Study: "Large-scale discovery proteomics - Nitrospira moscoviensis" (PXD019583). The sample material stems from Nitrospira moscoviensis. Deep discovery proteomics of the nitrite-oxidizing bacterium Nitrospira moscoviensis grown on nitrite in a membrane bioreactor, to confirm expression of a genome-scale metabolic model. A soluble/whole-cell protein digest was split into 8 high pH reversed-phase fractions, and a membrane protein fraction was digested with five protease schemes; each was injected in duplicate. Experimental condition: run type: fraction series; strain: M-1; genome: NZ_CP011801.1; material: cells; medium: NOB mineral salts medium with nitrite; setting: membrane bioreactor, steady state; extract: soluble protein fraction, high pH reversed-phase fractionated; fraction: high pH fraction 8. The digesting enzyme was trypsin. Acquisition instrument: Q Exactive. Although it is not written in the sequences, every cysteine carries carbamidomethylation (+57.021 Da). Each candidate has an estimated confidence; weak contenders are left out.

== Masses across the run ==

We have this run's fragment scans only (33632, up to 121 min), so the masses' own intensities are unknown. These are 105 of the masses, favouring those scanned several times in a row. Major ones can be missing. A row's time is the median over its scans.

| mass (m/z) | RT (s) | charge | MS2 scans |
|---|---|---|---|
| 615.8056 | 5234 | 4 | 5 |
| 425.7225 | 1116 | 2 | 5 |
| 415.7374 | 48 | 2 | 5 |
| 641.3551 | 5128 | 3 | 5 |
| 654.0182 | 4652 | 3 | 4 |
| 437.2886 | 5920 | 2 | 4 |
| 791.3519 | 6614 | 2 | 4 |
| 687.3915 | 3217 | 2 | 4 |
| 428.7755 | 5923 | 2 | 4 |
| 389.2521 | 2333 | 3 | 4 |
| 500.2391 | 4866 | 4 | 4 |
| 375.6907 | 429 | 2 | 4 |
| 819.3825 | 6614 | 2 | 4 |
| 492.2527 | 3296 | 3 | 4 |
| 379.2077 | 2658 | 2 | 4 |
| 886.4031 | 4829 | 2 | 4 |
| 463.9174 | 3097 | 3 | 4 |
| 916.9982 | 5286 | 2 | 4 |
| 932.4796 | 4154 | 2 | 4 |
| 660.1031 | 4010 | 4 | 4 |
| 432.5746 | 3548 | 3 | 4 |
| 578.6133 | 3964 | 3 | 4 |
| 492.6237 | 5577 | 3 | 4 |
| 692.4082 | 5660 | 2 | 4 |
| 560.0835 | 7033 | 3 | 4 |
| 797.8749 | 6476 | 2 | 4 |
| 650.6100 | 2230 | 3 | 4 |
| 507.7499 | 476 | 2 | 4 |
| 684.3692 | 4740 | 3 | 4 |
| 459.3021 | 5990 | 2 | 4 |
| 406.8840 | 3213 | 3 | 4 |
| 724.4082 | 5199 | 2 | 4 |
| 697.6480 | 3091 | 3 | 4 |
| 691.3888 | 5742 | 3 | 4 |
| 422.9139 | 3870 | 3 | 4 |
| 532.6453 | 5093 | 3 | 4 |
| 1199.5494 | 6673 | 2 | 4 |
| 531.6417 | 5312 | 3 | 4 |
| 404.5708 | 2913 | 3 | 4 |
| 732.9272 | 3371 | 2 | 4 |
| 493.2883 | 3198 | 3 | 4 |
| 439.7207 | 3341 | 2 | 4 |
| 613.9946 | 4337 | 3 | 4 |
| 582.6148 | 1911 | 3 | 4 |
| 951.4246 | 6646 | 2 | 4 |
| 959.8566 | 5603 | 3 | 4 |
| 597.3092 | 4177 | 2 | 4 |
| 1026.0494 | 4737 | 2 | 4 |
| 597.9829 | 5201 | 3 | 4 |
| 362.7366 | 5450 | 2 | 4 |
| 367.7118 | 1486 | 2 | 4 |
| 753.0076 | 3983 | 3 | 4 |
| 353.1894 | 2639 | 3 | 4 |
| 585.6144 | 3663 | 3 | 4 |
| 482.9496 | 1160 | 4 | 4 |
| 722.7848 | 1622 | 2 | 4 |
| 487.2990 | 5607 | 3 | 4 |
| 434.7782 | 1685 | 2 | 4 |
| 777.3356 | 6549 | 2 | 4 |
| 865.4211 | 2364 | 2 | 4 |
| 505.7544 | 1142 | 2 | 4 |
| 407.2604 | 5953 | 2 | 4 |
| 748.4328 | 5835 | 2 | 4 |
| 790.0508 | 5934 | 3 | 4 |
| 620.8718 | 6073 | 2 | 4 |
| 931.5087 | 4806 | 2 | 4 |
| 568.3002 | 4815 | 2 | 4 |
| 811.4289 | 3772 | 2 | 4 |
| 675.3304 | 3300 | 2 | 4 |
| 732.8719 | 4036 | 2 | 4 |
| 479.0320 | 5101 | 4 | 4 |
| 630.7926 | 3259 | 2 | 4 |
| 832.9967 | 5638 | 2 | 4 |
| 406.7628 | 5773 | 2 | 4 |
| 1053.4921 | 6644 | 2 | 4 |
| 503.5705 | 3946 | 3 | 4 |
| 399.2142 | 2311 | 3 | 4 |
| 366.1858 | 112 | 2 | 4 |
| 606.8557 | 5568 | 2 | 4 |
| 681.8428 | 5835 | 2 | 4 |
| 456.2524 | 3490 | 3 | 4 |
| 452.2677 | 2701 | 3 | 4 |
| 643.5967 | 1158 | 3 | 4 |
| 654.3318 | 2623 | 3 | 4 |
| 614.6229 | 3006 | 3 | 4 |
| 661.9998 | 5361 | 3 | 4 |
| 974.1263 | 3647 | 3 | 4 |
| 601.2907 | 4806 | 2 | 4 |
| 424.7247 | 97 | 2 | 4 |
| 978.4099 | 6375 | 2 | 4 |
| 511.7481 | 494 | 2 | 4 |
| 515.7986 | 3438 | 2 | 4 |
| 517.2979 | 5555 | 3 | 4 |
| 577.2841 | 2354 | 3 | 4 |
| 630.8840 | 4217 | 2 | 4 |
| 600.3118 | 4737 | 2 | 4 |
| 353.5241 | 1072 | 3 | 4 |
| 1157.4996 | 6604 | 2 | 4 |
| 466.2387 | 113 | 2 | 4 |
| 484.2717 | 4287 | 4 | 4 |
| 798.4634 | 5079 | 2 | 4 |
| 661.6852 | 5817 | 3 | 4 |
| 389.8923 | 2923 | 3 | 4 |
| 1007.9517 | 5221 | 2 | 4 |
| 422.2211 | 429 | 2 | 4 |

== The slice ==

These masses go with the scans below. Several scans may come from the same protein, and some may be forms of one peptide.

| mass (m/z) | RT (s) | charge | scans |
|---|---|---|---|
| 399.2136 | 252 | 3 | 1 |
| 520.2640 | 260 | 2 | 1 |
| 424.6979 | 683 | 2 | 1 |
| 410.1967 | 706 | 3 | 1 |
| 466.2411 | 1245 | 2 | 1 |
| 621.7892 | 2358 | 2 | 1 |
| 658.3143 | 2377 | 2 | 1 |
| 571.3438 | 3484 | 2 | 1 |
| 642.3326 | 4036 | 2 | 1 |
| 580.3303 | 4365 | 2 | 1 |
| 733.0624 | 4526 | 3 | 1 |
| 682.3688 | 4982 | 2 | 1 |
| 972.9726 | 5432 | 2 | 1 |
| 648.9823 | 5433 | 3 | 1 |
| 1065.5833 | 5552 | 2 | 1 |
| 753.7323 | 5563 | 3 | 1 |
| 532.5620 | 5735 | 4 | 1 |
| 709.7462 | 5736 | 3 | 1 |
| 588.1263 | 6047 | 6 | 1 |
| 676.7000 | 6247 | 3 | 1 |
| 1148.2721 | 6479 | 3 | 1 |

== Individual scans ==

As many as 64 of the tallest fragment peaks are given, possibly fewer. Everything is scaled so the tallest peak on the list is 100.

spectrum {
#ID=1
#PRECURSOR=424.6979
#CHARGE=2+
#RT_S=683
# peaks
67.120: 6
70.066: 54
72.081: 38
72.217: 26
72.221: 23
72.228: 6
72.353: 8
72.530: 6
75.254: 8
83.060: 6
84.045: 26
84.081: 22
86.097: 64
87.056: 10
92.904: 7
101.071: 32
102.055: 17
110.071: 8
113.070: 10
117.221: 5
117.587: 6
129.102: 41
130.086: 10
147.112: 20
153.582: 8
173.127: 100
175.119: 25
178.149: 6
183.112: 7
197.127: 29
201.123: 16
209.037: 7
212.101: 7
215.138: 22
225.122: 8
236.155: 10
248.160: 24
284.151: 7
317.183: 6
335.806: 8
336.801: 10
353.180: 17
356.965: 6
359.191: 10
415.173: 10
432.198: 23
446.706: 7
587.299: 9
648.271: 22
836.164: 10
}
Annotated peaks: 175.119 y1 +R, 432.198 y3 +PC, 648.271 y5 +SE, 201.123 b2 +SL, 415.173 y3-NH3, 183.112 b2-H2O, 173.127 a2, 70.066 P immonium, 84.045 E-H2O immonium, 86.097 L/I immonium, 102.055 E immonium
Plausible peptides:
1. SLSEPCR | 80%
2. something else | 20%

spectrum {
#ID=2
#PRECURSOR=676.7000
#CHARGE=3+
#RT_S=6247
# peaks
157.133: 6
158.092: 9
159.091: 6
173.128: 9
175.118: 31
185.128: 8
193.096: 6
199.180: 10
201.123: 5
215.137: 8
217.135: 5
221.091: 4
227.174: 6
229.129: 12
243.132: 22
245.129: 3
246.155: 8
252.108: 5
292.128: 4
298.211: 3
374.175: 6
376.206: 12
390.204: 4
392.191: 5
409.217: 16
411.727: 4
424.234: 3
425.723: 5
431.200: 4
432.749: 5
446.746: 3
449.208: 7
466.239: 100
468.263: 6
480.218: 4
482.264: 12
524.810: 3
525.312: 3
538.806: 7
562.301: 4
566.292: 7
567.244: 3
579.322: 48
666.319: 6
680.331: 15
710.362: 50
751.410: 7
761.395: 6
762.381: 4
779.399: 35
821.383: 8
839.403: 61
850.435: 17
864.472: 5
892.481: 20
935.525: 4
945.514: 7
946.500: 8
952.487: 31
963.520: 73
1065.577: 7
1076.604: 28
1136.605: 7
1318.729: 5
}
Annotated peaks: 175.118 y1 +R, 246.155 y2 +A, 409.217 y3 +Y, 466.239 y4 +G, 579.322 y5 +L, 710.362 y6 +M, 839.403 y7 +E, 952.487 y8 +L, 1065.577 y9 +I, 1136.605 y10 +A, 201.123 b2 +LS, 566.292 b5 +VEH, 680.331 b6 +N, 779.399 b7 +V, 390.204 b7++, 892.481 b8 +L, 446.746 b8++, 963.520 b9 +A, 482.264 b9++, 1076.604 b10 +I, 538.806 b10++, 1318.729 b12 +LE, 158.092 y1-NH3, 229.129 y2-NH3, 392.191 y3-NH3, 449.208 y4-NH3, 562.301 y5-NH3, 761.395 b7-H2O, 762.381 b7-NH3, 945.514 b9-H2O, 946.500 b9-NH3, 173.128 a2, 751.410 a7, 935.525 a9, 157.133 internal-LA-CO, 185.128 internal-LA, 193.096 internal-GY-CO, 199.180 internal-IL-CO, 215.137 internal-LE-CO, 217.135 internal-ML-CO, 221.091 internal-GY, 227.174 internal-IL, 243.132 internal-LE, 245.129 internal-ML, 252.108 internal-HN, 292.128 internal-GYA, 298.211 internal-LAI, 374.175 internal-LEM, 480.218 internal-VEHN
Plausible peptides:
1. LSVEHNVLAILEMLGYAR | 99%

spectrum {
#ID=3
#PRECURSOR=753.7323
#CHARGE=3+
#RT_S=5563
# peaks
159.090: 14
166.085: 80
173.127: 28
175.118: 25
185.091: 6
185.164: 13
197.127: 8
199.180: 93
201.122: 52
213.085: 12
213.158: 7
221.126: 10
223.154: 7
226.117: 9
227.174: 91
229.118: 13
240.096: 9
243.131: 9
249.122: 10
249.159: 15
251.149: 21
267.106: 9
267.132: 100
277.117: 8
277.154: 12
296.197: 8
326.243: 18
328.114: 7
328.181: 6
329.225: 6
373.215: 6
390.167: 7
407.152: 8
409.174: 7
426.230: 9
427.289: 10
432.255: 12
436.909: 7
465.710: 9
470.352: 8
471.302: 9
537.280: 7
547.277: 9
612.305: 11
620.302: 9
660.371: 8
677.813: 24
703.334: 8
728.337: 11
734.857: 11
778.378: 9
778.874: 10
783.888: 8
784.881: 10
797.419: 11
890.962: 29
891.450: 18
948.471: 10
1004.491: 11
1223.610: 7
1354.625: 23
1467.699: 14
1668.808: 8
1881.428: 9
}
Annotated peaks: 166.085 y1 +F, 267.132 y2 +T, 227.174 b2 +II, 326.243 b3 +V, 427.289 b4 +T, 890.962 b15++, 249.122 y2-H2O, 199.180 a2, 173.127 internal-VT-CO, 185.091 internal-PD-CO, 185.164 internal-IV-CO, 201.122 internal-VT, 213.085 internal-PD, 213.158 internal-IV, 223.154 internal-LH-CO, 229.118 internal-DL, 243.131 internal-LE, 251.149 internal-LH, 328.114 internal-PDD, 407.152 internal-QYD
Plausible peptides:
1. IIVTPDDKLHLEQYDLVTF | 90%

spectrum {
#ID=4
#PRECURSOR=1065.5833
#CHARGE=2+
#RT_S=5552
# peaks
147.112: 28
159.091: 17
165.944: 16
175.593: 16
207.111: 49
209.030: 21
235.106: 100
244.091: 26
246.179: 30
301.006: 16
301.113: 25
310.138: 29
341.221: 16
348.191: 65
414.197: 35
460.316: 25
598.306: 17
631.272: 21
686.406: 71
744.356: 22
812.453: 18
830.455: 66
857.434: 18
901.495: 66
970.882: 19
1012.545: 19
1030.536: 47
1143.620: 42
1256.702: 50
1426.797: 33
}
Annotated peaks: 147.112 y1 +K, 246.179 y2 +V, 460.316 y4 +TI, 686.406 y6 +PE, 830.455 y8 +GS, 901.495 y9 +A, 1030.536 y10 +E, 1143.620 y11 +L, 1256.702 y12 +I, 1426.797 y14 +GL, 235.106 b2 +AY, 348.191 b3 +I, 812.453 y8-H2O, 744.356 b7-NH3, 857.434 b8-NH3, 207.111 a2, 244.091 internal-NE, 301.113 internal-NEG, 414.197 internal-INEG
Plausible peptides:
1. AYIINEGLILEAGSPETIVK | 99%

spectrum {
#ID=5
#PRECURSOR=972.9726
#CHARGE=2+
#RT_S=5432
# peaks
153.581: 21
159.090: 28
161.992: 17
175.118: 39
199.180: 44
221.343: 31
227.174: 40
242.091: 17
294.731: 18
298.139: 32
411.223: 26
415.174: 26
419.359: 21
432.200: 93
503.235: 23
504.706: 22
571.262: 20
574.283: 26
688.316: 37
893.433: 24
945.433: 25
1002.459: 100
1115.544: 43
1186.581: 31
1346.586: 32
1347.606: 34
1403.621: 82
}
Annotated peaks: 175.118 y1 +R, 432.200 y3 +PC, 503.235 y4 +A, 574.283 y5 +A, 688.316 y6 +N, 945.433 y8 +AW, 1002.459 y9 +G, 1115.544 y10 +L, 1186.581 y11 +A, 1346.586 y12 +C, 1403.621 y13 +G, 227.174 b2 +LL, 415.174 y3-NH3, 411.223 b4-H2O, 199.180 a2, 159.090 W immonium
Plausible peptides:
1. LLDSLGCALGAWNAAPCR | 99%

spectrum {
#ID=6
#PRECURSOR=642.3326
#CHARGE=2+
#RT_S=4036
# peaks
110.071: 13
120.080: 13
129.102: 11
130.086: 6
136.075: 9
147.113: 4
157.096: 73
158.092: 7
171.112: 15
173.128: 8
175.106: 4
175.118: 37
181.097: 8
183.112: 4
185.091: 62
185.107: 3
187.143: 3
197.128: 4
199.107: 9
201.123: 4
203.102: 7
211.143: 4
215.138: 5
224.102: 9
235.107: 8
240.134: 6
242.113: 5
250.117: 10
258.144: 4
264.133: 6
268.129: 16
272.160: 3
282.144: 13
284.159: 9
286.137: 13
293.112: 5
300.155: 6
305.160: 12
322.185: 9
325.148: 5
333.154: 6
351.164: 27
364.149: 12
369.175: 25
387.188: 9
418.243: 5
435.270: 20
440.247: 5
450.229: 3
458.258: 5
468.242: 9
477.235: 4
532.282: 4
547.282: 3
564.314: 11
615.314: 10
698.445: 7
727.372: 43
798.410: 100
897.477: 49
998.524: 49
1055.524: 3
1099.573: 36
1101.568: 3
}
Annotated peaks: 175.118 y1 +R, 322.185 y2 +F, 435.270 y3 +I, 564.314 y4 +E, 727.372 y5 +Y, 798.410 y6 +A, 897.477 y7 +V, 998.524 y8 +T, 1099.573 y9 +T, 185.091 b2 +SP, 286.137 b3 +T, 387.188 b4 +T, 158.092 y1-NH3, 305.160 y2-NH3, 418.243 y3-NH3, 547.282 y4-NH3, 268.129 b3-H2O, 369.175 b4-H2O, 468.242 b5-H2O, 157.096 a2, 258.144 a3, 171.112 internal-VA, 173.128 internal-TV-CO, 175.106 internal-TT-CO, 181.097 internal-PT-H2O, 183.112 internal-TV-H2O, 199.107 internal-PT, 201.123 internal-TV, 203.102 internal-TT, 235.107 internal-AY, 272.160 internal-TVA, 282.144 internal-PTT-H2O, 293.112 internal-YE, 300.155 internal-PTT, 364.149 internal-AYE, 477.235 internal-AYEI, 120.080 F immonium, 136.075 Y immonium
Plausible peptides:
1. SPTTVAYEIFR | 99%

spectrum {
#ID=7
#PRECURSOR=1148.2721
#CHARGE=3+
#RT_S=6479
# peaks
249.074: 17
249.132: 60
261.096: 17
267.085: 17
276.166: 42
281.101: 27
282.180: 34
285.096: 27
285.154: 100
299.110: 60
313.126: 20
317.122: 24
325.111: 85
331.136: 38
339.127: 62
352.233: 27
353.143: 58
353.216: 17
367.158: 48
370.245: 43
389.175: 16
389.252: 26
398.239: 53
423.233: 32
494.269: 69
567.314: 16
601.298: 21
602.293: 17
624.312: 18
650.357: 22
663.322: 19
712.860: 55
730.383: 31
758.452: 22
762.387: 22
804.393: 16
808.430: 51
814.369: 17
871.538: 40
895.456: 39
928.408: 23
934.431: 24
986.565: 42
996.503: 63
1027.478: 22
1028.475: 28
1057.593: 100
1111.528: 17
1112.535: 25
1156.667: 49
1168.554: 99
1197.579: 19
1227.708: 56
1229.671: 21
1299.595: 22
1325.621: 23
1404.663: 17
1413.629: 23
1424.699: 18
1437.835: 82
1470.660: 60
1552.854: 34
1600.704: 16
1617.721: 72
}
Annotated peaks: 276.166 y2 +TR, 389.252 y3 +I, 758.452 y6 +QQI, 871.538 y7 +I, 986.565 y8 +D, 1057.593 y9 +A, 1156.667 y10 +V, 1227.708 y11 +A, 1437.835 y13 +PI, 1552.854 y14 +D, 934.431 b9, 1404.663 b13, 282.180 internal-PIA, 567.314 internal-PIAVAD, 601.298 internal-PFAGID
Plausible peptides:
1. ALATDPSFMLLDEPFAGIDPIAVADIQQIITR selected as M+1 | 90%

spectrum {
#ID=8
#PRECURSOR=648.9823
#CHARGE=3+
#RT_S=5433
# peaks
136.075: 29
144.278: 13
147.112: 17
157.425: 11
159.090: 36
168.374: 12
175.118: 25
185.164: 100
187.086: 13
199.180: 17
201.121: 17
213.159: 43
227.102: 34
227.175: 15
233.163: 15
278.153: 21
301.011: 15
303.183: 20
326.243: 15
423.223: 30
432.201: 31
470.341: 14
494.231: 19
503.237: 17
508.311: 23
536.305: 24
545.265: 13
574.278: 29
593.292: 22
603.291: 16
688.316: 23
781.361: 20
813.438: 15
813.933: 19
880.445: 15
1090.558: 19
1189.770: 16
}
Same neutral mass as scan 5, in a different charge state and at about the same time. The peaks in common include scan 5's b2, y1, y3, y4, y5 and y6.
Annotated peaks: 175.118 y1 +R, 432.201 y3 +PC, 503.237 y4 +A, 574.278 y5 +A, 688.316 y6 +N, 227.175 b2 +LL, 199.180 a2, 159.090 W immonium
Plausible peptides:
1. LLDSLGCALGAWNAAPCR | 90%

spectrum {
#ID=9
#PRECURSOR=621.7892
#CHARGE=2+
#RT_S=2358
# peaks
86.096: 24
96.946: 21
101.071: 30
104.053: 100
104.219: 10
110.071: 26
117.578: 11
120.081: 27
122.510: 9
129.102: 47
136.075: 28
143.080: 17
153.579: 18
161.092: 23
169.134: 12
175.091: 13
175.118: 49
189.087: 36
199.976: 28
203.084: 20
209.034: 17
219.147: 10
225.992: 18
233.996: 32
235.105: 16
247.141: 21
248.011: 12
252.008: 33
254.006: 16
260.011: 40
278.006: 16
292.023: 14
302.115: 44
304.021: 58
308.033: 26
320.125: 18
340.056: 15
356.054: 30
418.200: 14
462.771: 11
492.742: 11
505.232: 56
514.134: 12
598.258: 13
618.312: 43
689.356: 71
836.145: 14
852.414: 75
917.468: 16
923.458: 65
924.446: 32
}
Annotated peaks: 175.118 y1 +R, 418.200 y4 +GGE, 505.232 y5 +S, 618.312 y6 +L, 689.356 y7 +A, 852.414 y8 +Y, 923.458 y9 +A, 189.087 b2 +TS, 320.125 b3 +M, 302.115 b3-H2O, 161.092 a2, 203.084 internal-MA, 235.105 internal-AY, 86.096 L/I immonium, 104.053 M immonium, 136.075 Y immonium
Plausible peptides:
1. TSMAYALSGGER | 99%

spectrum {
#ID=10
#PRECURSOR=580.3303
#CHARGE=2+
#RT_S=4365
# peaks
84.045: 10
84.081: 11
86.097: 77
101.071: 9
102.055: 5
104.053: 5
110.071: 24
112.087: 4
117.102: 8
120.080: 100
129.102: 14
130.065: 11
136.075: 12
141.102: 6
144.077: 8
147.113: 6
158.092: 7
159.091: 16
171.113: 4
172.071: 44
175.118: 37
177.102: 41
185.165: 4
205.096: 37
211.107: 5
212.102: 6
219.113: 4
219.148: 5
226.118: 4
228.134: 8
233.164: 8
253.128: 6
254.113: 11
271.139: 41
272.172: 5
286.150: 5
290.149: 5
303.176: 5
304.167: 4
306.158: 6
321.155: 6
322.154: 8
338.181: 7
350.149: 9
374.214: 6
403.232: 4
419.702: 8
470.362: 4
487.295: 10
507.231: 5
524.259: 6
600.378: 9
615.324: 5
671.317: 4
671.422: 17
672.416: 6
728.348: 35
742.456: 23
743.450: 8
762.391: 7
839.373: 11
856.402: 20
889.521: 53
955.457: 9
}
Annotated peaks: 175.118 y1 +R, 303.176 y2 +Q, 374.214 y3 +A, 487.295 y4 +L, 600.378 y5 +L, 671.422 y6 +A, 742.456 y7 +A, 889.521 y8 +F, 172.071 b2 +NG, 271.139 b3 +V, 158.092 y1-NH3, 286.150 y2-NH3, 253.128 b3-H2O, 254.113 b3-NH3, 144.077 a2, 219.113 internal-FA, 290.149 internal-FAA, 403.232 internal-FAAL, 84.045 Q-NH3 immonium, 86.097 L/I immonium, 101.071 Q immonium, 112.087 R-NH3 immonium, 120.080 F immonium
Plausible peptides:
1. NGVFAALLAQR | 99%
Likely interfering peptide: GFVQGFWYR, 2+, precursor 580.29. Ions: 205.096 b2, 304.167 b3, 338.181 y2, 524.259 y3, 728.348 y5, 856.402 y6

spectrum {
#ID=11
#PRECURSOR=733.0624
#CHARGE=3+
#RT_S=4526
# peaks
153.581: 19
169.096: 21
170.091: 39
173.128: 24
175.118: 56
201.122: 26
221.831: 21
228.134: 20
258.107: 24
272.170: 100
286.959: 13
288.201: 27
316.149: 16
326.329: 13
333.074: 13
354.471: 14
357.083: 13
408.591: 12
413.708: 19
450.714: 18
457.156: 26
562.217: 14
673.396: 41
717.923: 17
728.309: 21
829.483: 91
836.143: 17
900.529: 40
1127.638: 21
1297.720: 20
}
Annotated peaks: 175.118 y1 +R, 288.201 y2 +L, 673.396 y6, 829.483 y8 +GV, 900.529 y9 +A, 1127.638 y11 +NL, 201.122 b2 +LS, 316.149 b3 +D, 450.714 b8++, 173.128 a2, 228.134 internal-NL
Plausible peptides:
1. LSDAQTFHAVNLAGVSNIALR | 99%

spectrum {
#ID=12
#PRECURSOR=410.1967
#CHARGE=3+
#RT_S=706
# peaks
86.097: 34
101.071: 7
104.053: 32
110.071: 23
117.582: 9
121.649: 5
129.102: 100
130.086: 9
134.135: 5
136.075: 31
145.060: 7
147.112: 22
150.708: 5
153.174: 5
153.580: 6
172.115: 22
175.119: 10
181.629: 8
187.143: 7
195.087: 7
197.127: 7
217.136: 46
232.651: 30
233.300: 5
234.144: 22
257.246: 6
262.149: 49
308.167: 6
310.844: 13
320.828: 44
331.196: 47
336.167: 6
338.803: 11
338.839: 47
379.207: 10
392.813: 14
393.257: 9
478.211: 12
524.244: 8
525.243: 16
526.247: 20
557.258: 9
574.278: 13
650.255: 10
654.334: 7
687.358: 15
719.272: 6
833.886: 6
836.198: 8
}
Annotated peaks: 147.112 y1 +K, 234.144 y2 +S, 478.211 y4 +DE, 650.255 y6 +GD, 379.207 b4, 129.102 y1-H2O, 130.086 y1-NH3, 86.097 L/I immonium, 110.071 H immonium
Plausible peptides:
1. ALHGISGDDESK | 90%

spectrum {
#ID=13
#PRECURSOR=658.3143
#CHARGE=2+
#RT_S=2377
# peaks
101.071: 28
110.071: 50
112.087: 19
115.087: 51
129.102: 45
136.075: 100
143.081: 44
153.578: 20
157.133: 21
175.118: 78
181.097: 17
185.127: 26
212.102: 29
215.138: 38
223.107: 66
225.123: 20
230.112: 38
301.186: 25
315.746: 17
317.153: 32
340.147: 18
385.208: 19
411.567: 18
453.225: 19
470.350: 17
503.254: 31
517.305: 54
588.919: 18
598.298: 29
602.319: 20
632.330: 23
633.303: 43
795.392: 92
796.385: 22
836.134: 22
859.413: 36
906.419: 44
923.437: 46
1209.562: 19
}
Annotated peaks: 175.118 y1 +R, 517.305 y5, 632.330 y6 +D, 795.392 y7 +Y, 143.081 b2 +AA, 230.112 b3 +S, 906.419 y8-NH3, 453.225 y8-H2O++, 212.102 b3-H2O, 115.087 a2, 157.133 internal-LA-CO, 185.127 internal-LA, 101.071 Q immonium, 112.087 R-NH3 immonium, 136.075 Y immonium
Plausible peptides:
1. AASYQYDASLAR | 99%

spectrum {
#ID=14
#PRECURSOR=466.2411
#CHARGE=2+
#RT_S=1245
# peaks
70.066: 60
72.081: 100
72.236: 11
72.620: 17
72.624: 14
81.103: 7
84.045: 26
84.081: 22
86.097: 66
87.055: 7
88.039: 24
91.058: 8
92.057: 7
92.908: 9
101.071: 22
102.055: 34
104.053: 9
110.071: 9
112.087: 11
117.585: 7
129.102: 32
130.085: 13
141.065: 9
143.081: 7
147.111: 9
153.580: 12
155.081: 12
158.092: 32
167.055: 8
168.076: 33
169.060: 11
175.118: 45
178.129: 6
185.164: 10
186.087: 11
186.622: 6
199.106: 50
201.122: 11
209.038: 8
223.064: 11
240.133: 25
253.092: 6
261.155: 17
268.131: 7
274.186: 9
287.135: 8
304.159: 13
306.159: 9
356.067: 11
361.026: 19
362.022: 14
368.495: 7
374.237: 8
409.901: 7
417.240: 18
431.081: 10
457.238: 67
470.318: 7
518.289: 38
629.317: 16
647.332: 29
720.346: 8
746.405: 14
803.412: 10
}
Annotated peaks: 175.118 y1 +R, 304.159 y2 +E, 417.240 y3 +L, 518.289 y4 +T, 647.332 y5 +E, 746.405 y6 +V, 803.412 y7 +G, 186.087 b2 +QG, 287.135 y2-NH3, 629.317 y5-H2O, 168.076 b2-H2O, 169.060 b2-NH3, 268.131 b3-NH3, 101.071 a1, 158.092 a2, 457.238 precursor-H2O++, 72.081 V immonium, 84.045 E-H2O immonium, 86.097 L/I immonium, 102.055 E immonium, 112.087 R-NH3 immonium
Plausible peptides:
1. QGVETLER | 90%

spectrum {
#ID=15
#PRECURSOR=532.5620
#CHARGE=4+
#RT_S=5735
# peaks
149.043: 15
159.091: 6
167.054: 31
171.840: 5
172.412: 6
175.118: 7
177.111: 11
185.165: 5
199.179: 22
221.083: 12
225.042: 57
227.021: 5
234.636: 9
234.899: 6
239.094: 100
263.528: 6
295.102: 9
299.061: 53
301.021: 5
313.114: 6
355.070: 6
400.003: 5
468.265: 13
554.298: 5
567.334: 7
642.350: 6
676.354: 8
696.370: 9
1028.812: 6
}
Annotated peaks: 175.118 y1 +R, 468.265 y4 +HGV, 234.636 y4++, 567.334 y5 +V, 696.370 y6 +E, 199.179 a2
Plausible peptides:
1. LLGTTGIHLVLEAIEVHGVR | 60%
2. something else | 40%

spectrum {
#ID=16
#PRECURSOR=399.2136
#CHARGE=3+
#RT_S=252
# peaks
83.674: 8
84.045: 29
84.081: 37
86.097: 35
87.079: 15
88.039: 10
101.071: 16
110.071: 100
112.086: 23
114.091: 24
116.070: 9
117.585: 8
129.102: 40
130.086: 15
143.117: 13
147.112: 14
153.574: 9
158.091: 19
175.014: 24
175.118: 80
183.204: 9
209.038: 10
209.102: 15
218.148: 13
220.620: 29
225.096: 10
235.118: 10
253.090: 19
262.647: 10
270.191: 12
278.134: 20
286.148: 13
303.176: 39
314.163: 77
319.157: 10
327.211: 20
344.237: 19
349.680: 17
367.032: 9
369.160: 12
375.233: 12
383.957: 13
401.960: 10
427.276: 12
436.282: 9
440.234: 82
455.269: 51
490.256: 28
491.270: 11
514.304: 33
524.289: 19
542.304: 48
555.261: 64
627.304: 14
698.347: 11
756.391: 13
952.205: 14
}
Annotated peaks: 175.118 y1 +R, 303.176 y2 +Q, 440.234 y3 +H, 220.620 y3++, 555.261 y4 +D, 278.134 y4++, 270.191 b2 +RI, 327.211 b3 +G, 455.269 b4 +Q, 542.304 b5 +S, 756.391 b7 +VD, 158.091 y1-NH3, 286.148 y2-NH3, 319.157 y5-NH3++, 524.289 b5-H2O, 262.647 b5-H2O++, 427.276 a4, 514.304 a5, 225.096 internal-DH-CO, 253.090 internal-DH, 84.045 Q-NH3 immonium, 86.097 L/I immonium, 88.039 D immonium, 101.071 Q immonium, 110.071 H immonium, 112.086 R-NH3 immonium
Plausible peptides:
1. RIGQSVDHQR | 99%

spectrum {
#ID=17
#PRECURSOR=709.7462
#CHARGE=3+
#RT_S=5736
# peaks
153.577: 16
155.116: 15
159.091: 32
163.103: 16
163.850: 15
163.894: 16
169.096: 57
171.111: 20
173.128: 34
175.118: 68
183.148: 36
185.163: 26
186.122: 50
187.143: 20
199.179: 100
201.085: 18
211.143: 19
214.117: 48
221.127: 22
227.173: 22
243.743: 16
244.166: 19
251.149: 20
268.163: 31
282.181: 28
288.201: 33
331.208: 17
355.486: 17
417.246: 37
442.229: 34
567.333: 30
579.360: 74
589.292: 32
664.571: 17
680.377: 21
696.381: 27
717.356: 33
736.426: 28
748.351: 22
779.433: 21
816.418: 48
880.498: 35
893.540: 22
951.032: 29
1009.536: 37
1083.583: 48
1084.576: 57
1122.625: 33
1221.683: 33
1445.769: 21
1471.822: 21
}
Annotated peaks: 175.118 y1 +R, 331.208 y3 +GV, 567.333 y5 +VH, 696.381 y6 +E, 880.498 y8 +AI, 1009.536 y9 +E, 1122.625 y10 +L, 1221.683 y11 +V, 1471.822 y13 +HL, 736.426 y13++, 951.032 y18++, 227.173 b2 +LL, 199.179 a2
Plausible peptides:
1. LLGTTGIHLVLEAIEVHGVR | 99%

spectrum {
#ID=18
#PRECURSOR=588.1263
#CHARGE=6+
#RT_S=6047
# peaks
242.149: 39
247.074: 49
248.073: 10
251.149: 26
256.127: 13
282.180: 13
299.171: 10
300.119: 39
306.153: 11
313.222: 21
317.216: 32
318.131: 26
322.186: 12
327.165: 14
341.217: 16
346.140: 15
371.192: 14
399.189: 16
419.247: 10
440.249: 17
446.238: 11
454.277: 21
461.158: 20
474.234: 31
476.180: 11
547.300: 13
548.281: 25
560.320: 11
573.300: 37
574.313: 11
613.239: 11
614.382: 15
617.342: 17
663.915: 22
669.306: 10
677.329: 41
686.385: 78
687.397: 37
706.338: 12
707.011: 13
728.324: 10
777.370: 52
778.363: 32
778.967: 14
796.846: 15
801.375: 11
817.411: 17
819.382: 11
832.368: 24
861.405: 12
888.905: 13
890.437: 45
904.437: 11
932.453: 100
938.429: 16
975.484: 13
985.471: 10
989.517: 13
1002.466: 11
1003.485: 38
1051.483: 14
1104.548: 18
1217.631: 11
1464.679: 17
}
Annotated peaks: -
Plausible peptides: no confident match

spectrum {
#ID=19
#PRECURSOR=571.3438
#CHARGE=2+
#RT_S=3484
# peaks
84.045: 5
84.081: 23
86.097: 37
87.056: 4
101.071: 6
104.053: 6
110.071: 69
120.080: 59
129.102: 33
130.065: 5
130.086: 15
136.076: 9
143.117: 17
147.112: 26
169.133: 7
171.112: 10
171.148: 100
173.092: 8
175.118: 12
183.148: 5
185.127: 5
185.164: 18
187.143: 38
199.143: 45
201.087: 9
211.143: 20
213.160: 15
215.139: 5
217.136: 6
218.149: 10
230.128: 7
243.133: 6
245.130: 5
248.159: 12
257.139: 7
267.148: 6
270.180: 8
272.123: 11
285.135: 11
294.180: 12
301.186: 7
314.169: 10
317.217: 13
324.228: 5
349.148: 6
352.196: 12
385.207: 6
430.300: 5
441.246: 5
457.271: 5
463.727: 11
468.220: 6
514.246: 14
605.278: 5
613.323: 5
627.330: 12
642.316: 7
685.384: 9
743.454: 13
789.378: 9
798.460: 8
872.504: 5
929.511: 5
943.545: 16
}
Annotated peaks: 147.112 y1 +K, 218.149 y2 +A, 317.217 y3 +V, 430.300 y4 +I, 872.504 y8, 943.545 y9 +A, 199.143 b2 +VV, 270.180 b3 +A, 129.102 y1-H2O, 130.086 y1-NH3, 171.148 a2, 272.123 internal-AEA, 314.169 internal-EAL, 385.207 internal-AEAL, 84.045 E-H2O immonium, 84.081 K-NH3 immonium, 86.097 L/I immonium
Plausible peptides:
1. VVAEALEIVAK | 99%

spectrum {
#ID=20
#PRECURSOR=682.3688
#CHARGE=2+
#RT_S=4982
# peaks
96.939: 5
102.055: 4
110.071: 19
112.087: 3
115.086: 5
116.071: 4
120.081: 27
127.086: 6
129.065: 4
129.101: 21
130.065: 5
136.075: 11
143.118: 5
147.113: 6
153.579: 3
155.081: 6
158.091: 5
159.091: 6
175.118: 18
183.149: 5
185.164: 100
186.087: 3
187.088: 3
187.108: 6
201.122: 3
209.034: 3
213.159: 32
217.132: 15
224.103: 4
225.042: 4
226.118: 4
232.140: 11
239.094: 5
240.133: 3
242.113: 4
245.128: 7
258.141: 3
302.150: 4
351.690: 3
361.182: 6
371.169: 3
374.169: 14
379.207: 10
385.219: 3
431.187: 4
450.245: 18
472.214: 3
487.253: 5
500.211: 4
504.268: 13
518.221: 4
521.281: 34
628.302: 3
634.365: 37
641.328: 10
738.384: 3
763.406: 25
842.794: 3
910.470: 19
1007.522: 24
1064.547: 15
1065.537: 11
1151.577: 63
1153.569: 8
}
Annotated peaks: 175.118 y1 +R, 232.140 y2 +G, 379.207 y3 +F, 450.245 y4 +A, 521.281 y5 +A, 634.365 y6 +L, 763.406 y7 +E, 910.470 y8 +F, 1007.522 y9 +P, 504.268 y9++, 1064.547 y10 +G, 1151.577 y11 +S, 213.159 b2 +LV, 158.091 y1-NH3, 185.164 a2, 127.086 internal-GP-CO, 155.081 internal-GP, 187.108 internal-VS, 217.132 internal-PF-CO, 224.103 internal-SGP-H2O, 242.113 internal-SGP, 245.128 internal-PF, 302.150 internal-GPF, 374.169 internal-PFE, 487.253 internal-PFEL, 102.055 E immonium, 112.087 R-NH3 immonium, 120.081 F immonium
Plausible peptides:
1. LVSGPFELAAFGR | 99%

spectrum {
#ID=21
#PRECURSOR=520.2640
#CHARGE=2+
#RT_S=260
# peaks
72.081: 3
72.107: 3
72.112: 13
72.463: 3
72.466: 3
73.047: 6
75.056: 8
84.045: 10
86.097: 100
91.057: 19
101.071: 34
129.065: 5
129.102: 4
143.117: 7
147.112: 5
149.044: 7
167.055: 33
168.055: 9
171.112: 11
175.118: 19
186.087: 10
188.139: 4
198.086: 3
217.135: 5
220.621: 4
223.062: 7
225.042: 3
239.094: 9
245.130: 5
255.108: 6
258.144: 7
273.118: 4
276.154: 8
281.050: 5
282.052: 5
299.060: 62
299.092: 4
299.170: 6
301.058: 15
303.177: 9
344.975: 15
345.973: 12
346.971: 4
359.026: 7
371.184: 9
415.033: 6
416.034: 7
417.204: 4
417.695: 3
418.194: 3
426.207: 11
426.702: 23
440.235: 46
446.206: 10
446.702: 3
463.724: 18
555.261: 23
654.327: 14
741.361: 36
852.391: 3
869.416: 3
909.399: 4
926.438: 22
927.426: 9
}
Against scan 16, this peptide measures about 156.11 Da lighter. Shared peaks include that scan's y1, y2, y3 and y4. Moved by the same mass: that scan's b3 to 171.112 (b2 here), b4 to 299.170 (b3 here).
Annotated peaks: 175.118 y1 +R, 303.177 y2 +Q, 440.235 y3 +H, 555.261 y4 +D, 654.327 y5 +V, 741.361 y6 +S, 371.184 y6++, 869.416 y7 +Q, 926.438 y8 +G, 463.724 y8++, 171.112 b2 +IG, 299.170 b3 +Q, 852.391 y7-NH3, 426.207 y7-H2O++, 426.702 y7-NH3++, 143.117 a2, 186.087 internal-GQ, 255.108 internal-GQS-H2O, 273.118 internal-GQS, 72.081 V immonium, 84.045 Q-NH3 immonium, 86.097 L/I immonium, 101.071 Q immonium
Plausible peptides:
1. IGQSVDHQR | 99%

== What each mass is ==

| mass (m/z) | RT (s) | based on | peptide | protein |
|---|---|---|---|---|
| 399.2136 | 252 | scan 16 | RIGQSVDHQR | rng |
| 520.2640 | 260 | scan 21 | IGQSVDHQR | rng |
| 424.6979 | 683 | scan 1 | SLSEPCR (uncertain) | rng, if the peptide is right |
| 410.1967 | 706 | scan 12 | ALHGISGDDESK | Rubrerythrin diiron-binding domain-containing protein (A0A0K2G951) |
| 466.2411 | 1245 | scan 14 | QGVETLER | rng |
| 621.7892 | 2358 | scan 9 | TSMAYALSGGER | lptB |
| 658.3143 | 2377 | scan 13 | AASYQYDASLAR | Rubrerythrin diiron-binding domain-containing protein (A0A0K2G951) |
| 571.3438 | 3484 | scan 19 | VVAEALEIVAK | map |
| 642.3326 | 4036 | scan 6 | SPTTVAYEIFR | rng |
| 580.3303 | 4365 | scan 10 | NGVFAALLAQR | prpD |
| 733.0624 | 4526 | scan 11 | LSDAQTFHAVNLAGVSNIALR | prpD |
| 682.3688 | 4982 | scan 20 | LVSGPFELAAFGR | prpD |
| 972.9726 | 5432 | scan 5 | LLDSLGCALGAWNAAPCR | prpD |
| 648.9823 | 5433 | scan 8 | LLDSLGCALGAWNAAPCR | prpD |
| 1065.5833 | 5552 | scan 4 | AYIINEGLILEAGSPETIVK | lptB |
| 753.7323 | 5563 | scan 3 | IIVTPDDKLHLEQYDLVTF | rng |
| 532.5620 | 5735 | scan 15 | LLGTTGIHLVLEAIEVHGVR (uncertain) | Rubrerythrin diiron-binding domain-containing protein (A0A0K2G951), if the peptide is right |
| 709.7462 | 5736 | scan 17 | LLGTTGIHLVLEAIEVHGVR | Rubrerythrin diiron-binding domain-containing protein (A0A0K2G951) |
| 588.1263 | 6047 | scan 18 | no label | - |
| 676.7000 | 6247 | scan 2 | LSVEHNVLAILEMLGYAR | lptB |
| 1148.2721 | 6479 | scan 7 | ALATDPSFMLLDEPFAGIDPIAVADIQQIITR selected as M+1 | lptB |

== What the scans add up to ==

- Scans 2, 4, 7 and 9: 4 peptides of Putative lipopolysaccharide transport protein B: ATP-binding component of ABC superfamily (lptB, A0A0K2G9P8). These scans cover residues 113-130, 151-162, 170-201 and 226-245 of its 260 residues.
- Scans 3, 6, 14, 16 and 21: 5 peptides of Ribonuclease G (rng, A0A0K2G8M1). These scans cover residues 429-439, 443-452, 471-478 and 484-502 of its 502 residues. Scan 1 may belong here too.
- Scans 5, 8, 10, 11 and 20: 4 peptides of 2-methylcitrate dehydratase (prpD, A0A0K2G6A2). These scans cover residues 30-47, 167-187, 208-218 and 236-248 of its 475 residues.
- Scans 12, 13 and 17: 3 peptides of Rubrerythrin diiron-binding domain-containing protein (NITMOv2_0701, A0A0K2G951). These scans cover residues 2-13, 28-39 and 84-103 of its 321 residues. Scan 15 may belong here too.